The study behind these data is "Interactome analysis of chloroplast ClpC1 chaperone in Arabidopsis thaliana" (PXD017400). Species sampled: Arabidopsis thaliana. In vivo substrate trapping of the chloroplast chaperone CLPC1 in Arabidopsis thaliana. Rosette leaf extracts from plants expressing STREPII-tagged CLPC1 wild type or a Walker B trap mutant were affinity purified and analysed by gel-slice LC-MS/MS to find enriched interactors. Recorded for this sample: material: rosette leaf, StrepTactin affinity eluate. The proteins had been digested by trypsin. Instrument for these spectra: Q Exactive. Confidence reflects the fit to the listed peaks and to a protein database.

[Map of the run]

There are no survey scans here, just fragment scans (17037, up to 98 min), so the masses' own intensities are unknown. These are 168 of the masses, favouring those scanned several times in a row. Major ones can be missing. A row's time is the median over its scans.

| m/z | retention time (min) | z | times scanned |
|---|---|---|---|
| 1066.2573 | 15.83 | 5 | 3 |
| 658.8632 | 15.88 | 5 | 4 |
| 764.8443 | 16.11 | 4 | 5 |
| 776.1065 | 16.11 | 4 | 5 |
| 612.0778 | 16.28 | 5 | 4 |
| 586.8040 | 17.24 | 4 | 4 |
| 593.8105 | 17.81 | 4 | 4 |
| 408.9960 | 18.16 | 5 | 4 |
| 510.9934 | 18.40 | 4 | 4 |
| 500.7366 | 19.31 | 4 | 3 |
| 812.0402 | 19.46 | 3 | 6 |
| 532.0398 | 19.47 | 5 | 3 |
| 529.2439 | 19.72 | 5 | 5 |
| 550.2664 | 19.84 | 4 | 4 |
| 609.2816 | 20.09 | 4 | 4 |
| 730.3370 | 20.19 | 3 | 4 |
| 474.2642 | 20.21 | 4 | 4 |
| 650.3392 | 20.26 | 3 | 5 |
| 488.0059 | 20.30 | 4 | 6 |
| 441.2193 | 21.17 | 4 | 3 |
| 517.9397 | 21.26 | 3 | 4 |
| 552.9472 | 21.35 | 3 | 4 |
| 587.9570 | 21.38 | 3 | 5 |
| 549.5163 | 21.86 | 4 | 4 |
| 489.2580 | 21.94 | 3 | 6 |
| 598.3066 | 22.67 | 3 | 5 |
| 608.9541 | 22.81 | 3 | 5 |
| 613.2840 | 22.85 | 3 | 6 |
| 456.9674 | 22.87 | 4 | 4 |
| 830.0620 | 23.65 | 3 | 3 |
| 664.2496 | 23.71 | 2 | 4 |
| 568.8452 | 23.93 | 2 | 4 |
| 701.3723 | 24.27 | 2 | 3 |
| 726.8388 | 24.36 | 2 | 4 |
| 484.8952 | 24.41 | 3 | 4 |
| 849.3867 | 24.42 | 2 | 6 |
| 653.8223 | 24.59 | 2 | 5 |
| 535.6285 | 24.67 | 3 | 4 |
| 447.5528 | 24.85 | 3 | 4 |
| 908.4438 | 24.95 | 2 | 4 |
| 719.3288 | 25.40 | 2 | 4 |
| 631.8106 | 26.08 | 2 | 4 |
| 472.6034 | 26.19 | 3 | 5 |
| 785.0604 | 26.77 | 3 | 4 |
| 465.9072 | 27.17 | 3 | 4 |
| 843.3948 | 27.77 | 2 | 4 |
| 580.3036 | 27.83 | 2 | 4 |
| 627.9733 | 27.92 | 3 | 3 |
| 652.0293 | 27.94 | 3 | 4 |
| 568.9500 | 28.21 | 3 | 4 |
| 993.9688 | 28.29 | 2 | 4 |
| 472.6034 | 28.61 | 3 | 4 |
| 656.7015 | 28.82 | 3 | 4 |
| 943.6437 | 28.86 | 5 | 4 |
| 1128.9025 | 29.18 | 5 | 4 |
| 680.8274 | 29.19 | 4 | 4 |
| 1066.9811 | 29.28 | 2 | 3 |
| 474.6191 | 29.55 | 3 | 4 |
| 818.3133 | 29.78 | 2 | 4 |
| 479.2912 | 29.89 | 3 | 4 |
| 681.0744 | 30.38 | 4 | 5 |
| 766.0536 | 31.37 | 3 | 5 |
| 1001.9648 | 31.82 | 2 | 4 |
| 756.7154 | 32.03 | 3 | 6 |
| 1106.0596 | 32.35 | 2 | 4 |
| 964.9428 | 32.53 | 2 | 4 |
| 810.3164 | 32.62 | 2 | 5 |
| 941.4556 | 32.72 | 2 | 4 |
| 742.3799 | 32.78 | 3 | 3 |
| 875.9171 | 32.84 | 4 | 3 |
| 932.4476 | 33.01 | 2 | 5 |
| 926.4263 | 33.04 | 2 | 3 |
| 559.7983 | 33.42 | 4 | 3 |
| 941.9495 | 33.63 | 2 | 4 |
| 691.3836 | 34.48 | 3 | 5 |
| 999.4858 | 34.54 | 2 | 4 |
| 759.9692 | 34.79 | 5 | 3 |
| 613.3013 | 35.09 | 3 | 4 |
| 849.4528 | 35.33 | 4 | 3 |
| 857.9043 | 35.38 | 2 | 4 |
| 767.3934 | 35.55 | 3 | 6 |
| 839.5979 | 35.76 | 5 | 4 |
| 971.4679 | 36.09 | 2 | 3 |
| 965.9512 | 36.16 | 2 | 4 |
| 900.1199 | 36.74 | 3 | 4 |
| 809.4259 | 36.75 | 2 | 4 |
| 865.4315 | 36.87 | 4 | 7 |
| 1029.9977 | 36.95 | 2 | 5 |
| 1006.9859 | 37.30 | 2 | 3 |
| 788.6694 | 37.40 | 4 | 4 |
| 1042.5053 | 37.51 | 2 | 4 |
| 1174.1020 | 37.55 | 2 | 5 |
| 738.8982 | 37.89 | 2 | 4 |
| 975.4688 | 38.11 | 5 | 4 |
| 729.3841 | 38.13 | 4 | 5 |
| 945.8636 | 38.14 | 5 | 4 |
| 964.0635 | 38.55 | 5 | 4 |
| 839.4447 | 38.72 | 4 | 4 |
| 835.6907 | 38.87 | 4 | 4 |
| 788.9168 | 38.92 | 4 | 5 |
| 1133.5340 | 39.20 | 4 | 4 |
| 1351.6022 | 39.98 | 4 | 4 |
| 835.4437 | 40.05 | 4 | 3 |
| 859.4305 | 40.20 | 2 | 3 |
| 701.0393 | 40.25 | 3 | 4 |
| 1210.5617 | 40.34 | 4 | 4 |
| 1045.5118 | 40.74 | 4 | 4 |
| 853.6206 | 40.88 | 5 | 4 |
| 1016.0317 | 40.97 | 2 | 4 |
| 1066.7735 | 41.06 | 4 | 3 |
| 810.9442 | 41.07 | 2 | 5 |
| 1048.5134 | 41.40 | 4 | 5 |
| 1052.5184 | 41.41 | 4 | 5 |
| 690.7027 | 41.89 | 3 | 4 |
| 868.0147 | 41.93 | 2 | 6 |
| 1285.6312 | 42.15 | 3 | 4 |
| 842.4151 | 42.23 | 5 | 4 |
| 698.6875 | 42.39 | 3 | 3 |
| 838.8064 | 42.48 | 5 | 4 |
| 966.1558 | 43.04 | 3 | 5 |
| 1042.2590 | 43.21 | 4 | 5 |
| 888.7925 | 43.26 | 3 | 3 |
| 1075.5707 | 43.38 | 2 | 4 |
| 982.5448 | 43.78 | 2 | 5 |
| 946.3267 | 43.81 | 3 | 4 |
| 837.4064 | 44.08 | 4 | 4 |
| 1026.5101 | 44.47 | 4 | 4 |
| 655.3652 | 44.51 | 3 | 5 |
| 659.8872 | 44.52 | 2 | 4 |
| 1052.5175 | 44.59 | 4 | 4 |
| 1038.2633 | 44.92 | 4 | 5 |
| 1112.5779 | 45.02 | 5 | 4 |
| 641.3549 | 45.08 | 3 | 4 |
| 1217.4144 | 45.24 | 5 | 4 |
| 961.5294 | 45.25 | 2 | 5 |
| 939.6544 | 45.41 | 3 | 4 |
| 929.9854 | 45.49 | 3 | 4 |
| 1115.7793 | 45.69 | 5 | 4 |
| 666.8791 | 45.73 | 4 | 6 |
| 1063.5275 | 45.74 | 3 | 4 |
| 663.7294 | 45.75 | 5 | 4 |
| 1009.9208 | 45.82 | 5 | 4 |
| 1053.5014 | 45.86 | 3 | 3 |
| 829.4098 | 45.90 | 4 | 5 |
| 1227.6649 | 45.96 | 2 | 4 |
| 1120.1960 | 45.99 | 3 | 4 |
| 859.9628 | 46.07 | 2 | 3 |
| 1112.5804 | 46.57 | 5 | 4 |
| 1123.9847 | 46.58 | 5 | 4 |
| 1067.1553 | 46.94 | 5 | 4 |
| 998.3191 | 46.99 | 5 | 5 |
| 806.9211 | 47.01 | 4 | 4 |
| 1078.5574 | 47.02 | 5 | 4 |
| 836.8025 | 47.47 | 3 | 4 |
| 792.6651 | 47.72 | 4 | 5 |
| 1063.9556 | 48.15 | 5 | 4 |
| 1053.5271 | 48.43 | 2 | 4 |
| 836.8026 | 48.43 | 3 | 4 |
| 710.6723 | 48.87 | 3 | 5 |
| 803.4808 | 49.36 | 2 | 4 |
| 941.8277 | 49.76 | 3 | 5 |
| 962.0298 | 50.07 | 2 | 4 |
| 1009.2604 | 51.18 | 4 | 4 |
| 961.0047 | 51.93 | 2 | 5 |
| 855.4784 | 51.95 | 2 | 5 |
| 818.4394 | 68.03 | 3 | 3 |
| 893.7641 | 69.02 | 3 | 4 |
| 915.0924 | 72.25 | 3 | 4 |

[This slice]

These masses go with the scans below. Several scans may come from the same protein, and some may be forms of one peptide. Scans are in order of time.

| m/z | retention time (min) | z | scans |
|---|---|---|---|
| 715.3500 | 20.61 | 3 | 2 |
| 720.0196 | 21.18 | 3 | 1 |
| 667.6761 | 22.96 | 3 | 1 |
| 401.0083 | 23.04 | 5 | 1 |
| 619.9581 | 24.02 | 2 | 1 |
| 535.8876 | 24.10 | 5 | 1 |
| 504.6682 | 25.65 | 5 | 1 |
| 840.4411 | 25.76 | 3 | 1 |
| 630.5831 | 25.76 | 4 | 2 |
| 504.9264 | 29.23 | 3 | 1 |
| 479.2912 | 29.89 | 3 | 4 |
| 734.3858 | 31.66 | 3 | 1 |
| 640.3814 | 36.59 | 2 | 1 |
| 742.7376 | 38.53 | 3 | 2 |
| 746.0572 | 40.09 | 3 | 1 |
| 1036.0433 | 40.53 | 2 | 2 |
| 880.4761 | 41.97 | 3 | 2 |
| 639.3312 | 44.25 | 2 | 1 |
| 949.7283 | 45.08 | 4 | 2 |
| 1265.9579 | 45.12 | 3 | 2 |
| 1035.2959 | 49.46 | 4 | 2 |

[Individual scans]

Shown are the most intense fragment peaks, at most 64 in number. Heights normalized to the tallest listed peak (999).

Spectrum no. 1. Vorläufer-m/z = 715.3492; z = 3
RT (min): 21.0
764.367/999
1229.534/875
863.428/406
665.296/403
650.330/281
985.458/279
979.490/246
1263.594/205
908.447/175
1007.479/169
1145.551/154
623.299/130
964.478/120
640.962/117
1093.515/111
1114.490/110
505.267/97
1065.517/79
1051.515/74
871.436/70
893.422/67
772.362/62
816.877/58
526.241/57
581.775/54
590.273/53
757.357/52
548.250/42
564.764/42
Assigned peaks:
m/z 505.267: y5
m/z 665.296: y6
m/z 764.367: y7
m/z 863.428: y8
m/z 964.478: y9
m/z 1051.515: y10
m/z 908.447: b8
m/z 979.490: b9
m/z 1093.515: b10
m/z 581.775: b11-H2O^2
m/z 1263.594: b12-H2O
Peptide: VTNVVHEEANSTVVC[Carbamidomethyl]SDGVK (very likely)

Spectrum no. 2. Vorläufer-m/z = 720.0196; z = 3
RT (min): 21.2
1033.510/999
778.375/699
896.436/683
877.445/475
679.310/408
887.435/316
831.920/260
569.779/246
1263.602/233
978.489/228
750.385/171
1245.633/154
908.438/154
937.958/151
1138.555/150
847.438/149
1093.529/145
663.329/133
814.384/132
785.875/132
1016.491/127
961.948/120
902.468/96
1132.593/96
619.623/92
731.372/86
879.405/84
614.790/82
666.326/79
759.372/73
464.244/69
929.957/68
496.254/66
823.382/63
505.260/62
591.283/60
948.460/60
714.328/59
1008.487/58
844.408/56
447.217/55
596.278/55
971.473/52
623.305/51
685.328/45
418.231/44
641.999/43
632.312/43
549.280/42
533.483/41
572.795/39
Assigned peaks:
m/z 418.231: y4
m/z 505.260: y5
m/z 679.310: y6
m/z 778.375: y7
m/z 877.445: y8
m/z 978.489: y9
m/z 823.382: y15^2
m/z 908.438: b8
m/z 1093.529: b10
m/z 814.384: y15-H2O^2
m/z 1263.602: b12-H2O
m/z 632.312: b12-H2O^2
m/z 731.372: b14-H2O^2
Peptide: VTNVVHEEANSTVVC[Propionamide]SDGVK (toss-up)

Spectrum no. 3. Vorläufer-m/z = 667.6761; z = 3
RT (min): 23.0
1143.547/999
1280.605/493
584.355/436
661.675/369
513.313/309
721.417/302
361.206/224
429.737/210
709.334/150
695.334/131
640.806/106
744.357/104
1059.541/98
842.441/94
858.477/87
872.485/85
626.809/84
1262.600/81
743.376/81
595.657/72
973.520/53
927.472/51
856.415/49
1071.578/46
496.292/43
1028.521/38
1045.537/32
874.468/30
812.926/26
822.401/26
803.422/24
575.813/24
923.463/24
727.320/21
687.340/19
Assigned peaks:
m/z 513.313: y4
m/z 584.355: y5
m/z 721.417: y6
m/z 361.206: y6^2
m/z 858.477: y7
m/z 429.737: y7^2
m/z 743.376: b7
m/z 842.441: b8
m/z 1028.521: b9
m/z 1143.547: b10
m/z 1280.605: b11
m/z 640.806: b11^2
m/z 709.334: b12^2
m/z 496.292: y4-NH3
m/z 1262.600: b11-H2O
m/z 661.675: p-H2O^3
Peptide: SEAGRIEVWDHHAPQLR (very likely)

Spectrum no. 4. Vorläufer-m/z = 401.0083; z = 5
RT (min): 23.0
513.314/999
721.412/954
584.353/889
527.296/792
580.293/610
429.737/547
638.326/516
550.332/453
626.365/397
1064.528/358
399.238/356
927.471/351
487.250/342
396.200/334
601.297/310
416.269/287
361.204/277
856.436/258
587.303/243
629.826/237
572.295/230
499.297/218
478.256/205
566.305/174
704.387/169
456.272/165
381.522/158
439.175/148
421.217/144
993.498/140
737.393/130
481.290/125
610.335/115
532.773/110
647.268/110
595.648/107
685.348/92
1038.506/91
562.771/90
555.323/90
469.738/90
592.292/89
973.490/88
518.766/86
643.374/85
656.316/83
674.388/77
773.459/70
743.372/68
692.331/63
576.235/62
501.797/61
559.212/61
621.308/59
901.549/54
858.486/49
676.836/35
Same neutral mass as scan 3, in a different charge state and at about the same time. The peaks in common include scan 3's b7, y4, y5, y6, y6^2, y7 and y7^2.
Assigned peaks:
m/z 416.269: y3
m/z 513.314: y4
m/z 584.353: y5
m/z 721.412: y6
m/z 361.204: y6^2
m/z 858.486: y7
m/z 429.737: y7^2
m/z 973.490: y8
m/z 487.250: y8^2
m/z 580.293: y9^2
m/z 629.826: y10^2
m/z 595.648: y15^3
m/z 743.372: b7
m/z 399.238: y3-NH3
m/z 704.387: y6-NH3
m/z 421.217: y7-NH3^2
m/z 478.256: y8-H2O^2
m/z 621.308: y10-NH3^2
m/z 685.348: y11-H2O^2
m/z 439.175: int. WDH
m/z 576.235: int. WDHH
Peptide: SEAGRIEVWDHHAPQLR (near certain)

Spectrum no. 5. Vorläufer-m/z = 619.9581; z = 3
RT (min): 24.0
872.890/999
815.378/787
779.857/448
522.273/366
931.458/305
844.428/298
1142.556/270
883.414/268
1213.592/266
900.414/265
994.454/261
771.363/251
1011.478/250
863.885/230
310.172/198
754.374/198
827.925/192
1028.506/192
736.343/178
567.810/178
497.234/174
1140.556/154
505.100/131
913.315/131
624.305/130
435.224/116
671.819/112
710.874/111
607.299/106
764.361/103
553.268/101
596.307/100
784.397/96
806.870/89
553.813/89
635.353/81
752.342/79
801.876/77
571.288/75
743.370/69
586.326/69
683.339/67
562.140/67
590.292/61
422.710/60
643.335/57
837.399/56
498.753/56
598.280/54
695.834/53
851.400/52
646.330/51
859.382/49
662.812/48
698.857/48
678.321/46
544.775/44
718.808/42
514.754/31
Assigned peaks:
m/z 553.268: y4
m/z 624.305: y5
m/z 771.363: y6
m/z 900.414: y7
m/z 1028.506: y8
m/z 514.754: y8^2
m/z 1142.556: y9
m/z 1213.592: y10
m/z 607.299: y10^2
m/z 671.819: y11^2
m/z 736.343: y12^2
m/z 779.857: y13^2
m/z 815.378: y14^2
m/z 872.890: y15^2
m/z 1011.478: y8-NH3
m/z 662.812: y11-H2O^2
m/z 806.870: y14-NH3^2
m/z 863.885: y15-H2O^2
Peptide: IDASEEANKEFANEYK (near certain)

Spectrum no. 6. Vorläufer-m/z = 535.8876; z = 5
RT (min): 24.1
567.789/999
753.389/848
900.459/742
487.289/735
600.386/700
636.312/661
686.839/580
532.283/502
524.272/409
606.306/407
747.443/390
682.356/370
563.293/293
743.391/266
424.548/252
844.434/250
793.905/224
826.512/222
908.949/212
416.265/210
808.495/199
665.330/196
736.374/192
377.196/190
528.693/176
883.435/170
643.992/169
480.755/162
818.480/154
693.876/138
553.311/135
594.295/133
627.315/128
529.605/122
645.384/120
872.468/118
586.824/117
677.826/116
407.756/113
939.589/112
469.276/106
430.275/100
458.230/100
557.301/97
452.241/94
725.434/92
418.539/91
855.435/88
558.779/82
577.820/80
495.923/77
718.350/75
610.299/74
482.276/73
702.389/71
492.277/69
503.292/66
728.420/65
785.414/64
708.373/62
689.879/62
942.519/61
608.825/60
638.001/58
Assigned peaks:
m/z 452.241: y8^2
m/z 480.755: y9^2
m/z 524.272: y10^2
m/z 567.789: y11^2
m/z 636.312: y12^2
m/z 424.548: y12^3
m/z 686.839: y13^2
m/z 458.230: y13^3
m/z 743.391: y14^2
m/z 495.923: y14^3
m/z 793.905: y15^2
m/z 529.605: y15^3
m/z 844.434: y16^2
m/z 563.293: y16^3
m/z 908.949: y17^2
m/z 606.306: y17^3
m/z 643.992: y18^3
m/z 645.384: b5
m/z 558.779: y11-H2O^2
m/z 627.315: y12-H2O^2
m/z 677.826: y13-H2O^2
m/z 728.420: b6-H2O
m/z 586.824: b10-H2O^2
m/z 532.283: p-H2O^5
m/z 377.196: int. YGR
Peptide: RVKFNTLETTLTHSSGPASYGRPR (near certain)

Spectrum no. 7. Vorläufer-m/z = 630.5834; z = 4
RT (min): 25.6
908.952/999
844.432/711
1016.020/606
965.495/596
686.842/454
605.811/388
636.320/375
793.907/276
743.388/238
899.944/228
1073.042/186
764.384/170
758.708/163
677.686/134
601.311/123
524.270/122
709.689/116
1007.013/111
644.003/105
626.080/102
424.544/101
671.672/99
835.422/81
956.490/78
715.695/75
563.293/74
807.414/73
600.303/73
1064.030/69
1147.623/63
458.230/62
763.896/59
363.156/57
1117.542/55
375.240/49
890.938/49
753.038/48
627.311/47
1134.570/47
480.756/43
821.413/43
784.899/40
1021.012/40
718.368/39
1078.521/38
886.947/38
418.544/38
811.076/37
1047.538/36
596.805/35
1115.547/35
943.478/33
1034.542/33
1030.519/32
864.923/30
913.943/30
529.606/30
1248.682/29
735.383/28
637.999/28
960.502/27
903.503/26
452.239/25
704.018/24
Against scan 6, this peptide measures about 156.10 Da lighter. The peaks in common include that scan's y13^3, y14^2, y15^2, y15^3, y16^2, y16^3, y17^2 and y18^3.
Assigned peaks:
m/z 735.383: y6
m/z 452.239: y8^2
m/z 960.502: y9
m/z 480.756: y9^2
m/z 1047.538: y10
m/z 524.270: y10^2
m/z 1134.570: y11
m/z 636.320: y12^2
m/z 424.544: y12^3
m/z 686.842: y13^2
m/z 458.230: y13^3
m/z 743.388: y14^2
m/z 793.907: y15^2
m/z 529.606: y15^3
m/z 844.432: y16^2
m/z 563.293: y16^3
m/z 908.952: y17^2
m/z 965.495: y18^2
m/z 644.003: y18^3
m/z 1016.020: y19^2
m/z 677.686: y19^3
m/z 1073.042: y20^2
m/z 715.695: y20^3
m/z 807.414: y22^3
m/z 605.811: y22^4
m/z 375.240: b3
m/z 1034.542: b9
m/z 1147.623: b10
m/z 1248.682: b11
m/z 718.368: y6-NH3
m/z 943.478: y9-NH3
m/z 1030.519: y10-NH3
m/z 1117.542: y11-NH3
m/z 627.311: y12-H2O^2
m/z 784.899: y15-H2O^2
m/z 835.422: y16-H2O^2
m/z 899.944: y17-H2O^2
m/z 956.490: y18-H2O^2
m/z 1007.013: y19-H2O^2
m/z 1064.030: y20-H2O^2
m/z 626.080: p-H2O^4
Peptide: VKFNTLETTLTHSSGPASYGRPR (near certain)

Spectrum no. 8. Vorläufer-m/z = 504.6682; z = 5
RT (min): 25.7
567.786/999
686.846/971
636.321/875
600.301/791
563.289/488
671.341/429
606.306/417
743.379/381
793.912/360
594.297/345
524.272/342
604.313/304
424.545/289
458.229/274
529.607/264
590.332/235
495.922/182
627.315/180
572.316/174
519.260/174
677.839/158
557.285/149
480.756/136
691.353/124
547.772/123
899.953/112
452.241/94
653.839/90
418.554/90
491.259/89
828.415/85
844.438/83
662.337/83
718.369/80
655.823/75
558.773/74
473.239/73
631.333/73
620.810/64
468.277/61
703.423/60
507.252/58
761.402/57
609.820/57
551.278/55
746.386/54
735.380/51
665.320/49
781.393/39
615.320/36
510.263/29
Same neutral mass as scan 7, at another charge and at about the same time. Recurring here: scan 7's y12^3, y13^2, y13^3, y14^2, y15^2, y15^3, y16^2 and y16^3.
Assigned peaks:
m/z 735.380: y6
m/z 452.241: y8^2
m/z 480.756: y9^2
m/z 524.272: y10^2
m/z 567.786: y11^2
m/z 636.321: y12^2
m/z 424.545: y12^3
m/z 686.846: y13^2
m/z 458.229: y13^3
m/z 743.379: y14^2
m/z 495.922: y14^3
m/z 793.912: y15^2
m/z 529.607: y15^3
m/z 844.438: y16^2
m/z 563.289: y16^3
m/z 606.306: y17^3
m/z 590.332: b5
m/z 703.423: b6
m/z 631.333: y5-NH3
m/z 718.369: y6-NH3
m/z 558.773: y11-H2O^2
m/z 627.315: y12-H2O^2
m/z 677.839: y13-H2O^2
m/z 899.953: y17-H2O^2
m/z 572.316: b5-H2O
m/z 491.259: int. KFNT
Peptide: VKFNTLETTLTHSSGPASYGRPR (near certain)

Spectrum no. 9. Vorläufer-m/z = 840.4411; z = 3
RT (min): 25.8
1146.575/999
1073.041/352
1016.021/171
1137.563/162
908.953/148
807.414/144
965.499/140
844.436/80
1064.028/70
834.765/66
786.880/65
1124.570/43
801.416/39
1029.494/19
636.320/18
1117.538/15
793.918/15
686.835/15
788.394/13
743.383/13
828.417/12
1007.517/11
Same neutral mass as scan 7, in a different charge state and at about the same time. Shared peaks include scan 7's y14^2, y15^2, y16^2, y17^2, y18^2, y19^2, y20^2 and y22^3.
Assigned peaks:
m/z 636.320: y12^2
m/z 686.835: y13^2
m/z 743.383: y14^2
m/z 793.918: y15^2
m/z 844.436: y16^2
m/z 908.953: y17^2
m/z 965.499: y18^2
m/z 1016.021: y19^2
m/z 1073.041: y20^2
m/z 1146.575: y21^2
m/z 807.414: y22^3
m/z 1124.570: b21^2
m/z 1117.538: y11-NH3
m/z 1007.517: y19-NH3^2
m/z 1064.028: y20-H2O^2
m/z 1137.563: y21-H2O^2
m/z 834.765: p-NH3^3
Peptide: VKFNTLETTLTHSSGPASYGRPR (near certain)

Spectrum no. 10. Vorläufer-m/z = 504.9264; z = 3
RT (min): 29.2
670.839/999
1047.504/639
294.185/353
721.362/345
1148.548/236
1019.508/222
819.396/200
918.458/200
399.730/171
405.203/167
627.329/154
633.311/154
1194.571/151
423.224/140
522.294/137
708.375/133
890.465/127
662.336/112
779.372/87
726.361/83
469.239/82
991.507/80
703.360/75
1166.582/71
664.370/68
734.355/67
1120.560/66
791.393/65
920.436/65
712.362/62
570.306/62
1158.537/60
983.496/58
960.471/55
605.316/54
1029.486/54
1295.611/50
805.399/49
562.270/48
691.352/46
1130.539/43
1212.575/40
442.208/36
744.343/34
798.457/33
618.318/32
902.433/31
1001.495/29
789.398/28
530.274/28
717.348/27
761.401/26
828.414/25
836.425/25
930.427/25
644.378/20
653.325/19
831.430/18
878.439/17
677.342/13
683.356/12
Assigned peaks:
m/z 294.185: y2
m/z 423.224: y3
m/z 522.294: y4
m/z 708.375: y5
m/z 836.425: y6
m/z 983.496: y7
m/z 570.306: y8^2
m/z 627.329: y9^2
m/z 670.839: y10^2
m/z 721.362: y11^2
m/z 530.274: b5
m/z 677.342: b6
m/z 805.399: b7
m/z 691.352: y5-NH3
m/z 819.396: y6-NH3
m/z 618.318: y9-H2O^2
m/z 662.336: y10-NH3^2
m/z 712.362: y11-H2O^2
m/z 562.270: int. WVEF
Peptide: ATSNRFQWVEFK (near certain)

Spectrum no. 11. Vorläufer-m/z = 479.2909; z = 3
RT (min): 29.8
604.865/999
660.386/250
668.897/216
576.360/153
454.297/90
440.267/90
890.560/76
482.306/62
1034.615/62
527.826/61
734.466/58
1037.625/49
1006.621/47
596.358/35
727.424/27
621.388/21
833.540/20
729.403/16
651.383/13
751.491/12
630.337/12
Assigned peaks:
m/z 482.306: y4
m/z 751.491: y6
m/z 454.297: y8^2
m/z 527.826: y9^2
m/z 576.360: y10^2
m/z 604.865: y11^2
m/z 668.897: y12^2
m/z 621.388: y5-NH3
m/z 734.466: y6-NH3
m/z 833.540: y7-NH3
m/z 890.560: y8-NH3
m/z 1037.625: y9-NH3
m/z 596.358: y11-NH3^2
m/z 660.386: y12-NH3^2
Peptide: VQGPFGVIRPPLR (near certain)

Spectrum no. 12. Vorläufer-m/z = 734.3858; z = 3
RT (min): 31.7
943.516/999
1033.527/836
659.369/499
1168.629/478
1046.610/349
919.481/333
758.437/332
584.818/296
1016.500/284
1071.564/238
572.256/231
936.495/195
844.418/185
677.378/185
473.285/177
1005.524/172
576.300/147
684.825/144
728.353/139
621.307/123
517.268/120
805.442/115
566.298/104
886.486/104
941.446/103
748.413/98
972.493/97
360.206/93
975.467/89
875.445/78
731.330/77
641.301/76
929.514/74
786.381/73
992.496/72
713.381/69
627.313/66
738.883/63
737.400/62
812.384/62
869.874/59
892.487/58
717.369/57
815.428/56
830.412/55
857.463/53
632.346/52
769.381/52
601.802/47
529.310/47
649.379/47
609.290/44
Assigned peaks:
m/z 360.206: y3
m/z 473.285: y4
m/z 659.369: y5
m/z 758.437: y6
m/z 886.486: y7
m/z 943.516: y8
m/z 1071.564: y9
m/z 1168.629: y10
m/z 584.818: y10^2
m/z 677.378: b5
m/z 748.413: b6
m/z 805.442: b7
m/z 919.481: b8
m/z 1033.527: b9
m/z 517.268: b9^2
m/z 576.300: y10-NH3^2
m/z 1016.500: b9-NH3
m/z 621.307: b11-NH3^2
m/z 1005.524: b18-NH3^2
Peptide: RPFYLAGNNPQGQVWLQGR (near certain)

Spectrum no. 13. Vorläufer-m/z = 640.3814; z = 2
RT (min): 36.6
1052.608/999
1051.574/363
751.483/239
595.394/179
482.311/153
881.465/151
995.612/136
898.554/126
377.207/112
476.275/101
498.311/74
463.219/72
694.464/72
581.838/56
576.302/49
Assigned peaks:
m/z 482.311: y4
m/z 595.394: y5
m/z 694.464: y6
m/z 751.483: y7
m/z 898.554: y8
m/z 995.612: y9
m/z 498.311: y9^2
Peptide: VQGPFGVIRPPL (near certain)

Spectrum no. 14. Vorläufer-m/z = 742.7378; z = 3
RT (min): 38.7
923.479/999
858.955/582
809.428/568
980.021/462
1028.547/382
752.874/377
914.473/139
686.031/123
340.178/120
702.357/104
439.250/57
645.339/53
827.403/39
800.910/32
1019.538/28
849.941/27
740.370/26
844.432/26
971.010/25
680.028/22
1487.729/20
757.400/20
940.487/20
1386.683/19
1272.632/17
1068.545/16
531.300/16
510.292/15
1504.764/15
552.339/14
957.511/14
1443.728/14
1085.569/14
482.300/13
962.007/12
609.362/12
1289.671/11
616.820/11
Assigned peaks:
m/z 531.300: y4
m/z 757.400: y6
m/z 844.432: y7
m/z 957.511: y8
m/z 1085.569: y9
m/z 616.820: y10^2
m/z 1289.671: y11
m/z 645.339: y11^2
m/z 702.357: y12^2
m/z 1504.764: y13
m/z 752.874: y13^2
m/z 809.428: y14^2
m/z 858.955: y15^2
m/z 923.479: y16^2
m/z 980.021: y17^2
m/z 1028.547: y18^2
m/z 686.031: y18^3
m/z 510.292: b5
m/z 609.362: b6
m/z 740.370: y6-NH3
m/z 827.403: y7-NH3
m/z 940.487: y8-NH3
m/z 1068.545: y9-NH3
m/z 1272.632: y11-NH3
m/z 1386.683: y12-NH3
m/z 1487.729: y13-NH3
m/z 800.910: y14-NH3^2
m/z 849.941: y15-H2O^2
m/z 914.473: y16-H2O^2
m/z 971.010: y17-H2O^2
m/z 1019.538: y18-H2O^2
m/z 482.300: a5
m/z 552.339: int. PLEVI
Peptide: GLPLEVITNGFQISPEEARR (near certain)

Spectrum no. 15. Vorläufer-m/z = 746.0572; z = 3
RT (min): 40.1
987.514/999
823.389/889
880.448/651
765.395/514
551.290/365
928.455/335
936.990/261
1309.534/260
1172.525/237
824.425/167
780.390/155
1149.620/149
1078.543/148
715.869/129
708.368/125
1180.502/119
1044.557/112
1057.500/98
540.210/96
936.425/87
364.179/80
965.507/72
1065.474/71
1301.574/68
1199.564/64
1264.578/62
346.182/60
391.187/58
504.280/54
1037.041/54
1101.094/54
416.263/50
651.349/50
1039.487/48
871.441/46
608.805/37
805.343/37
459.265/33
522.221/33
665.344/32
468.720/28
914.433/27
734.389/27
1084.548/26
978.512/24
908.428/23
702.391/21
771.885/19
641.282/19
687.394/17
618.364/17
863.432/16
Assigned peaks:
m/z 416.263: y4
m/z 687.394: y6
m/z 1044.557: y9
m/z 551.290: y10^2
m/z 608.805: y11^2
m/z 665.344: y12^2
m/z 715.869: y13^2
m/z 780.390: y14^2
m/z 880.448: y16^2
m/z 936.990: y17^2
m/z 987.514: y18^2
m/z 1037.041: y19^2
m/z 914.433: y8-NH3
m/z 1084.548: y10-NH3
m/z 1199.564: y11-NH3
m/z 871.441: y16-H2O^2
m/z 978.512: y18-H2O^2
m/z 459.265: b4-H2O
Peptide: YVTLLSETLDGLEDRDAVAR (near certain)

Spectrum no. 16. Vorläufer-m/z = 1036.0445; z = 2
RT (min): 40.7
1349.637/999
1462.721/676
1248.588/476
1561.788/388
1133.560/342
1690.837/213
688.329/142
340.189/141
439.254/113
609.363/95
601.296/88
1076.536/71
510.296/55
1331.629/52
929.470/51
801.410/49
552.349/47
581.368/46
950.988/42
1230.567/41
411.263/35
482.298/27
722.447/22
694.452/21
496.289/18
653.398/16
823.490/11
Relative to scan 14, the neutral mass is about 155.12 Da lighter. Shared peaks include scan 14's b5 and b6. Shifted by that mass, divided by the ion's charge: scan 14's y13 to 1349.637 (y12 here), y18^2 to 950.988 (y17^2 here).
Assigned peaks:
m/z 601.296: y5
m/z 688.329: y6
m/z 801.410: y7
m/z 929.470: y8
m/z 1076.536: y9
m/z 1133.560: y10
m/z 1248.588: y11
m/z 1349.637: y12
m/z 1462.721: y13
m/z 1561.788: y14
m/z 1690.837: y15
m/z 950.988: y17^2
m/z 510.296: b5
m/z 609.363: b6
m/z 722.447: b7
m/z 823.490: b8
m/z 1230.567: y11-H2O
m/z 1331.629: y12-H2O
m/z 482.298: a5
m/z 581.368: a6
m/z 694.452: a7
m/z 340.189: int. PLE
m/z 439.254: int. PLEV
Peptide: GLPLEVITN[Deamidated]GFQISPEEAR (near certain)

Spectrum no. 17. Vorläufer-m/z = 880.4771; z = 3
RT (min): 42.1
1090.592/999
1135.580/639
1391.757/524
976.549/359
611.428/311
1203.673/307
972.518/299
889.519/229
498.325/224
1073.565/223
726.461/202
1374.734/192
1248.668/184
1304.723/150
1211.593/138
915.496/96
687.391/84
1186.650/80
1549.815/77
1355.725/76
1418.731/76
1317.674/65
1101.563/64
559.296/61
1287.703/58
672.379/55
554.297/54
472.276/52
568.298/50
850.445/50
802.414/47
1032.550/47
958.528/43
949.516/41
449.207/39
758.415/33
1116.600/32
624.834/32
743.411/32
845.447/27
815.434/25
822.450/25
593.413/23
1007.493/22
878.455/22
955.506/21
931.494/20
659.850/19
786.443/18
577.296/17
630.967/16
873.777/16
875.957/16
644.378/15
Assigned peaks:
m/z 611.428: y5
m/z 726.461: y6
m/z 889.519: y7
m/z 976.549: y8
m/z 1090.592: y9
m/z 1203.673: y10
m/z 1304.723: y11
m/z 1391.757: y12
m/z 449.207: b4
m/z 577.296: b5
m/z 802.414: b7
m/z 915.496: b8
m/z 972.518: b9
m/z 1135.580: b10
m/z 568.298: b10^2
m/z 1248.668: b11
m/z 624.834: b11^2
m/z 1549.815: b14
m/z 875.957: b16^2
m/z 958.528: y8-H2O
m/z 1073.565: y9-NH3
m/z 1186.650: y10-NH3
m/z 1287.703: y11-NH3
m/z 1374.734: y12-NH3
m/z 559.296: b5-H2O
m/z 1317.674: b12-H2O
m/z 1418.731: b13-H2O
Peptide: ADVYKPQLGYISTLNSYDLPILR (near certain)

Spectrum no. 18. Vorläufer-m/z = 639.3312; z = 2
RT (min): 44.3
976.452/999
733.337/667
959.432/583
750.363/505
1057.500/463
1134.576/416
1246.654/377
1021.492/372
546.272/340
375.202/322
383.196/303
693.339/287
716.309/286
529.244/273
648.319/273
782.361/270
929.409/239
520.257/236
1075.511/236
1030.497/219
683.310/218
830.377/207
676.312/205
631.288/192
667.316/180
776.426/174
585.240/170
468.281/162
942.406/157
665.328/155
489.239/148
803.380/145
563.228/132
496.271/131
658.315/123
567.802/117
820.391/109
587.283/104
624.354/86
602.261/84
Assigned peaks:
m/z 375.202: b3
m/z 489.239: b4
m/z 546.272: b5
m/z 693.339: b6
m/z 750.363: b7
m/z 976.452: b9
m/z 1075.511: b10
m/z 529.244: b5-NH3
m/z 676.312: b6-NH3
m/z 733.337: b7-NH3
m/z 830.377: b8-NH3
m/z 959.432: b9-NH3
m/z 1057.500: b10-H2O
Peptide: NIFNGFGPEVIA (near certain)

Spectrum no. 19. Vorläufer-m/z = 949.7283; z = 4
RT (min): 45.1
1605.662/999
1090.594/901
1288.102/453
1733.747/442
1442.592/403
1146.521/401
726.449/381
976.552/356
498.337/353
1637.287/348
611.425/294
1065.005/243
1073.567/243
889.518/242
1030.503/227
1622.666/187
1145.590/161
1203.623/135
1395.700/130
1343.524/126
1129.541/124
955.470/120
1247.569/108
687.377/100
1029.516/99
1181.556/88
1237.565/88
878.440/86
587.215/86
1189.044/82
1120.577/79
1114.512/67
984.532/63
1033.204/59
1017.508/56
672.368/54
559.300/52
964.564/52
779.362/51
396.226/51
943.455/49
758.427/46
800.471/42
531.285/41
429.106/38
Assigned peaks:
m/z 498.337: y4
m/z 611.425: y5
m/z 726.449: y6
m/z 889.518: y7
m/z 976.552: y8
m/z 1090.594: y9
m/z 587.215: b5
m/z 1343.524: b12
m/z 1442.592: b13
m/z 1605.662: b14
m/z 1733.747: b15
m/z 1146.521: b20^2
m/z 1073.567: y9-NH3
m/z 687.377: y12-H2O^2
m/z 1237.565: b22-H2O^2
m/z 1288.102: b23-H2O^2
m/z 396.226: int. PQLG
Peptide: C[Carbamidomethyl]TDN[Ammonia-loss]LDDPSRADVYKPQLGYISTLNSYDLPILR (long shot)

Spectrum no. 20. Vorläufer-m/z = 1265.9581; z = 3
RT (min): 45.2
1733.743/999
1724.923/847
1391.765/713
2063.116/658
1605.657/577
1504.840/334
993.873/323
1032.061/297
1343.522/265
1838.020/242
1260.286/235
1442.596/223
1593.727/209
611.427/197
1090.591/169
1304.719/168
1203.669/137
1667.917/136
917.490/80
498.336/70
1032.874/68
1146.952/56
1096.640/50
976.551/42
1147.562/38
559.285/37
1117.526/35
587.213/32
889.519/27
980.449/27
Compared with scan 17, this peptide measures about 1156.44 Da heavier. The peaks in common include scan 17's y5, y7, y8, y9, y10, y11 and y12. Moved by the same mass: that scan's b4 to 1605.657 (b14 here), b5 to 1733.743 (b15 here).
Assigned peaks:
m/z 498.336: y4
m/z 611.427: y5
m/z 889.519: y7
m/z 976.551: y8
m/z 1090.591: y9
m/z 1203.669: y10
m/z 1304.719: y11
m/z 1391.765: y12
m/z 1504.840: y13
m/z 1667.917: y14
m/z 1724.923: y15
m/z 1838.020: y16
m/z 2063.116: y18
m/z 1032.061: y18^2
m/z 587.213: b5
m/z 1343.522: b12
m/z 1442.596: b13
m/z 1605.657: b14
m/z 1733.743: b15
m/z 1260.286: p-NH3^3
m/z 559.285: int. PQLGY
Peptide: C[Carbamidomethyl]TDN[Ammonia-loss]LDDPSRADVYKPQLGYISTLNSYDLPILR (likely)

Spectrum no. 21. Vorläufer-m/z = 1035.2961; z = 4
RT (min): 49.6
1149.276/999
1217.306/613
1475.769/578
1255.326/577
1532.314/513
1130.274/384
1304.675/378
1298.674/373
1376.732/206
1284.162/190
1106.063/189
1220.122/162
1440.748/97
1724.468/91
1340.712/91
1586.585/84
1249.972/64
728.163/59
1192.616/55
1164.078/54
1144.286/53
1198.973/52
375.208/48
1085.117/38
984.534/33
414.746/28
Assigned peaks:
m/z 414.746: y7^2
m/z 1106.063: y19^2
m/z 1220.122: y21^2
m/z 1284.162: y22^2
m/z 1340.712: y23^2
m/z 1475.769: y26^2
m/z 1532.314: y27^2
m/z 1130.274: y30^3
m/z 1149.276: y31^3
m/z 1217.306: y33^3
m/z 1255.326: y34^3
m/z 375.208: b3
m/z 1440.748: b14-H2O
Peptide: NIFNGFGPEVIAQALKIDLQTAQQLQNQDDNRGNIVR (very likely)

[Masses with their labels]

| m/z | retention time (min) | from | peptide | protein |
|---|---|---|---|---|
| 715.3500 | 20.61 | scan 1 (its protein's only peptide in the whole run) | VTNVVHEEANSTVVC[Carbamidomethyl]SDGVK | LCY1 (rests on one peptide) |
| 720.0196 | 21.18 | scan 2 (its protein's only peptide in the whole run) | VTNVVHEEANSTVVC[Propionamide]SDGVK (only a guess) | LCY1, if the peptide is right (rests on one peptide) |
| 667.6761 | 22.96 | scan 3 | SEAGRIEVWDHHAPQLR | CRA1 |
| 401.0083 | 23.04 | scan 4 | SEAGRIEVWDHHAPQLR | CRA1 |
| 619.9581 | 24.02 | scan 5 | IDASEEANKEFANEYK | PDIL1-2 |
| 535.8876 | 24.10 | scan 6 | RVKFNTLETTLTHSSGPASYGRPR | CRA1 |
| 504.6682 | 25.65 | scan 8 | VKFNTLETTLTHSSGPASYGRPR | CRA1 |
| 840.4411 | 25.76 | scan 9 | VKFNTLETTLTHSSGPASYGRPR | CRA1 |
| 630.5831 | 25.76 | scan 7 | VKFNTLETTLTHSSGPASYGRPR | CRA1 |
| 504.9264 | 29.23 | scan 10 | ATSNRFQWVEFK | CRA1 |
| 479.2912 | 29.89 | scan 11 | VQGPFGVIRPPLR | CRA1 |
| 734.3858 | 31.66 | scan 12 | RPFYLAGNNPQGQVWLQGR | CRA1 |
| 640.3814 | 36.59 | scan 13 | VQGPFGVIRPPL | CRA1 |
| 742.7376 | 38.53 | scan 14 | GLPLEVITNGFQISPEEARR | CRA1 |
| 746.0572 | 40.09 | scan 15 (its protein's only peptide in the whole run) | YVTLLSETLDGLEDRDAVAR | At4g37920 (rests on one peptide) |
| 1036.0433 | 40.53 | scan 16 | GLPLEVITN[Deamidated]GFQISPEEAR | CRA1 |
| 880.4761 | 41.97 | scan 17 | ADVYKPQLGYISTLNSYDLPILR | CRA1 |
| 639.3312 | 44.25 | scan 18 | NIFNGFGPEVIA | CRA1 |
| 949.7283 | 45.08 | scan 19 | C[Carbamidomethyl]TDN[Ammonia-loss]LDDPSRADVYKPQLGYISTLNSYDLPILR (only a guess) | CRA1, if the peptide is right |
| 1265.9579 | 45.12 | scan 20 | C[Carbamidomethyl]TDN[Ammonia-loss]LDDPSRADVYKPQLGYISTLNSYDLPILR (uncertain) | CRA1, if the peptide is right |
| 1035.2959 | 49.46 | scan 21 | NIFNGFGPEVIAQALKIDLQTAQQLQNQDDNRGNIVR | CRA1 |

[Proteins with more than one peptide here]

- Scans 3, 4, 6, 7, 8, 9, 10, 11, 12, 13, 14, 16, 17, 18 and 21: 12 peptides of 12S seed storage protein CRA1 (CRA1, P15455). These scans cover residues 52-68, 189-207, 214-263, 303-325, 396-407 and 426-468 of its 472 residues. Scans 19 and 20 may belong here too.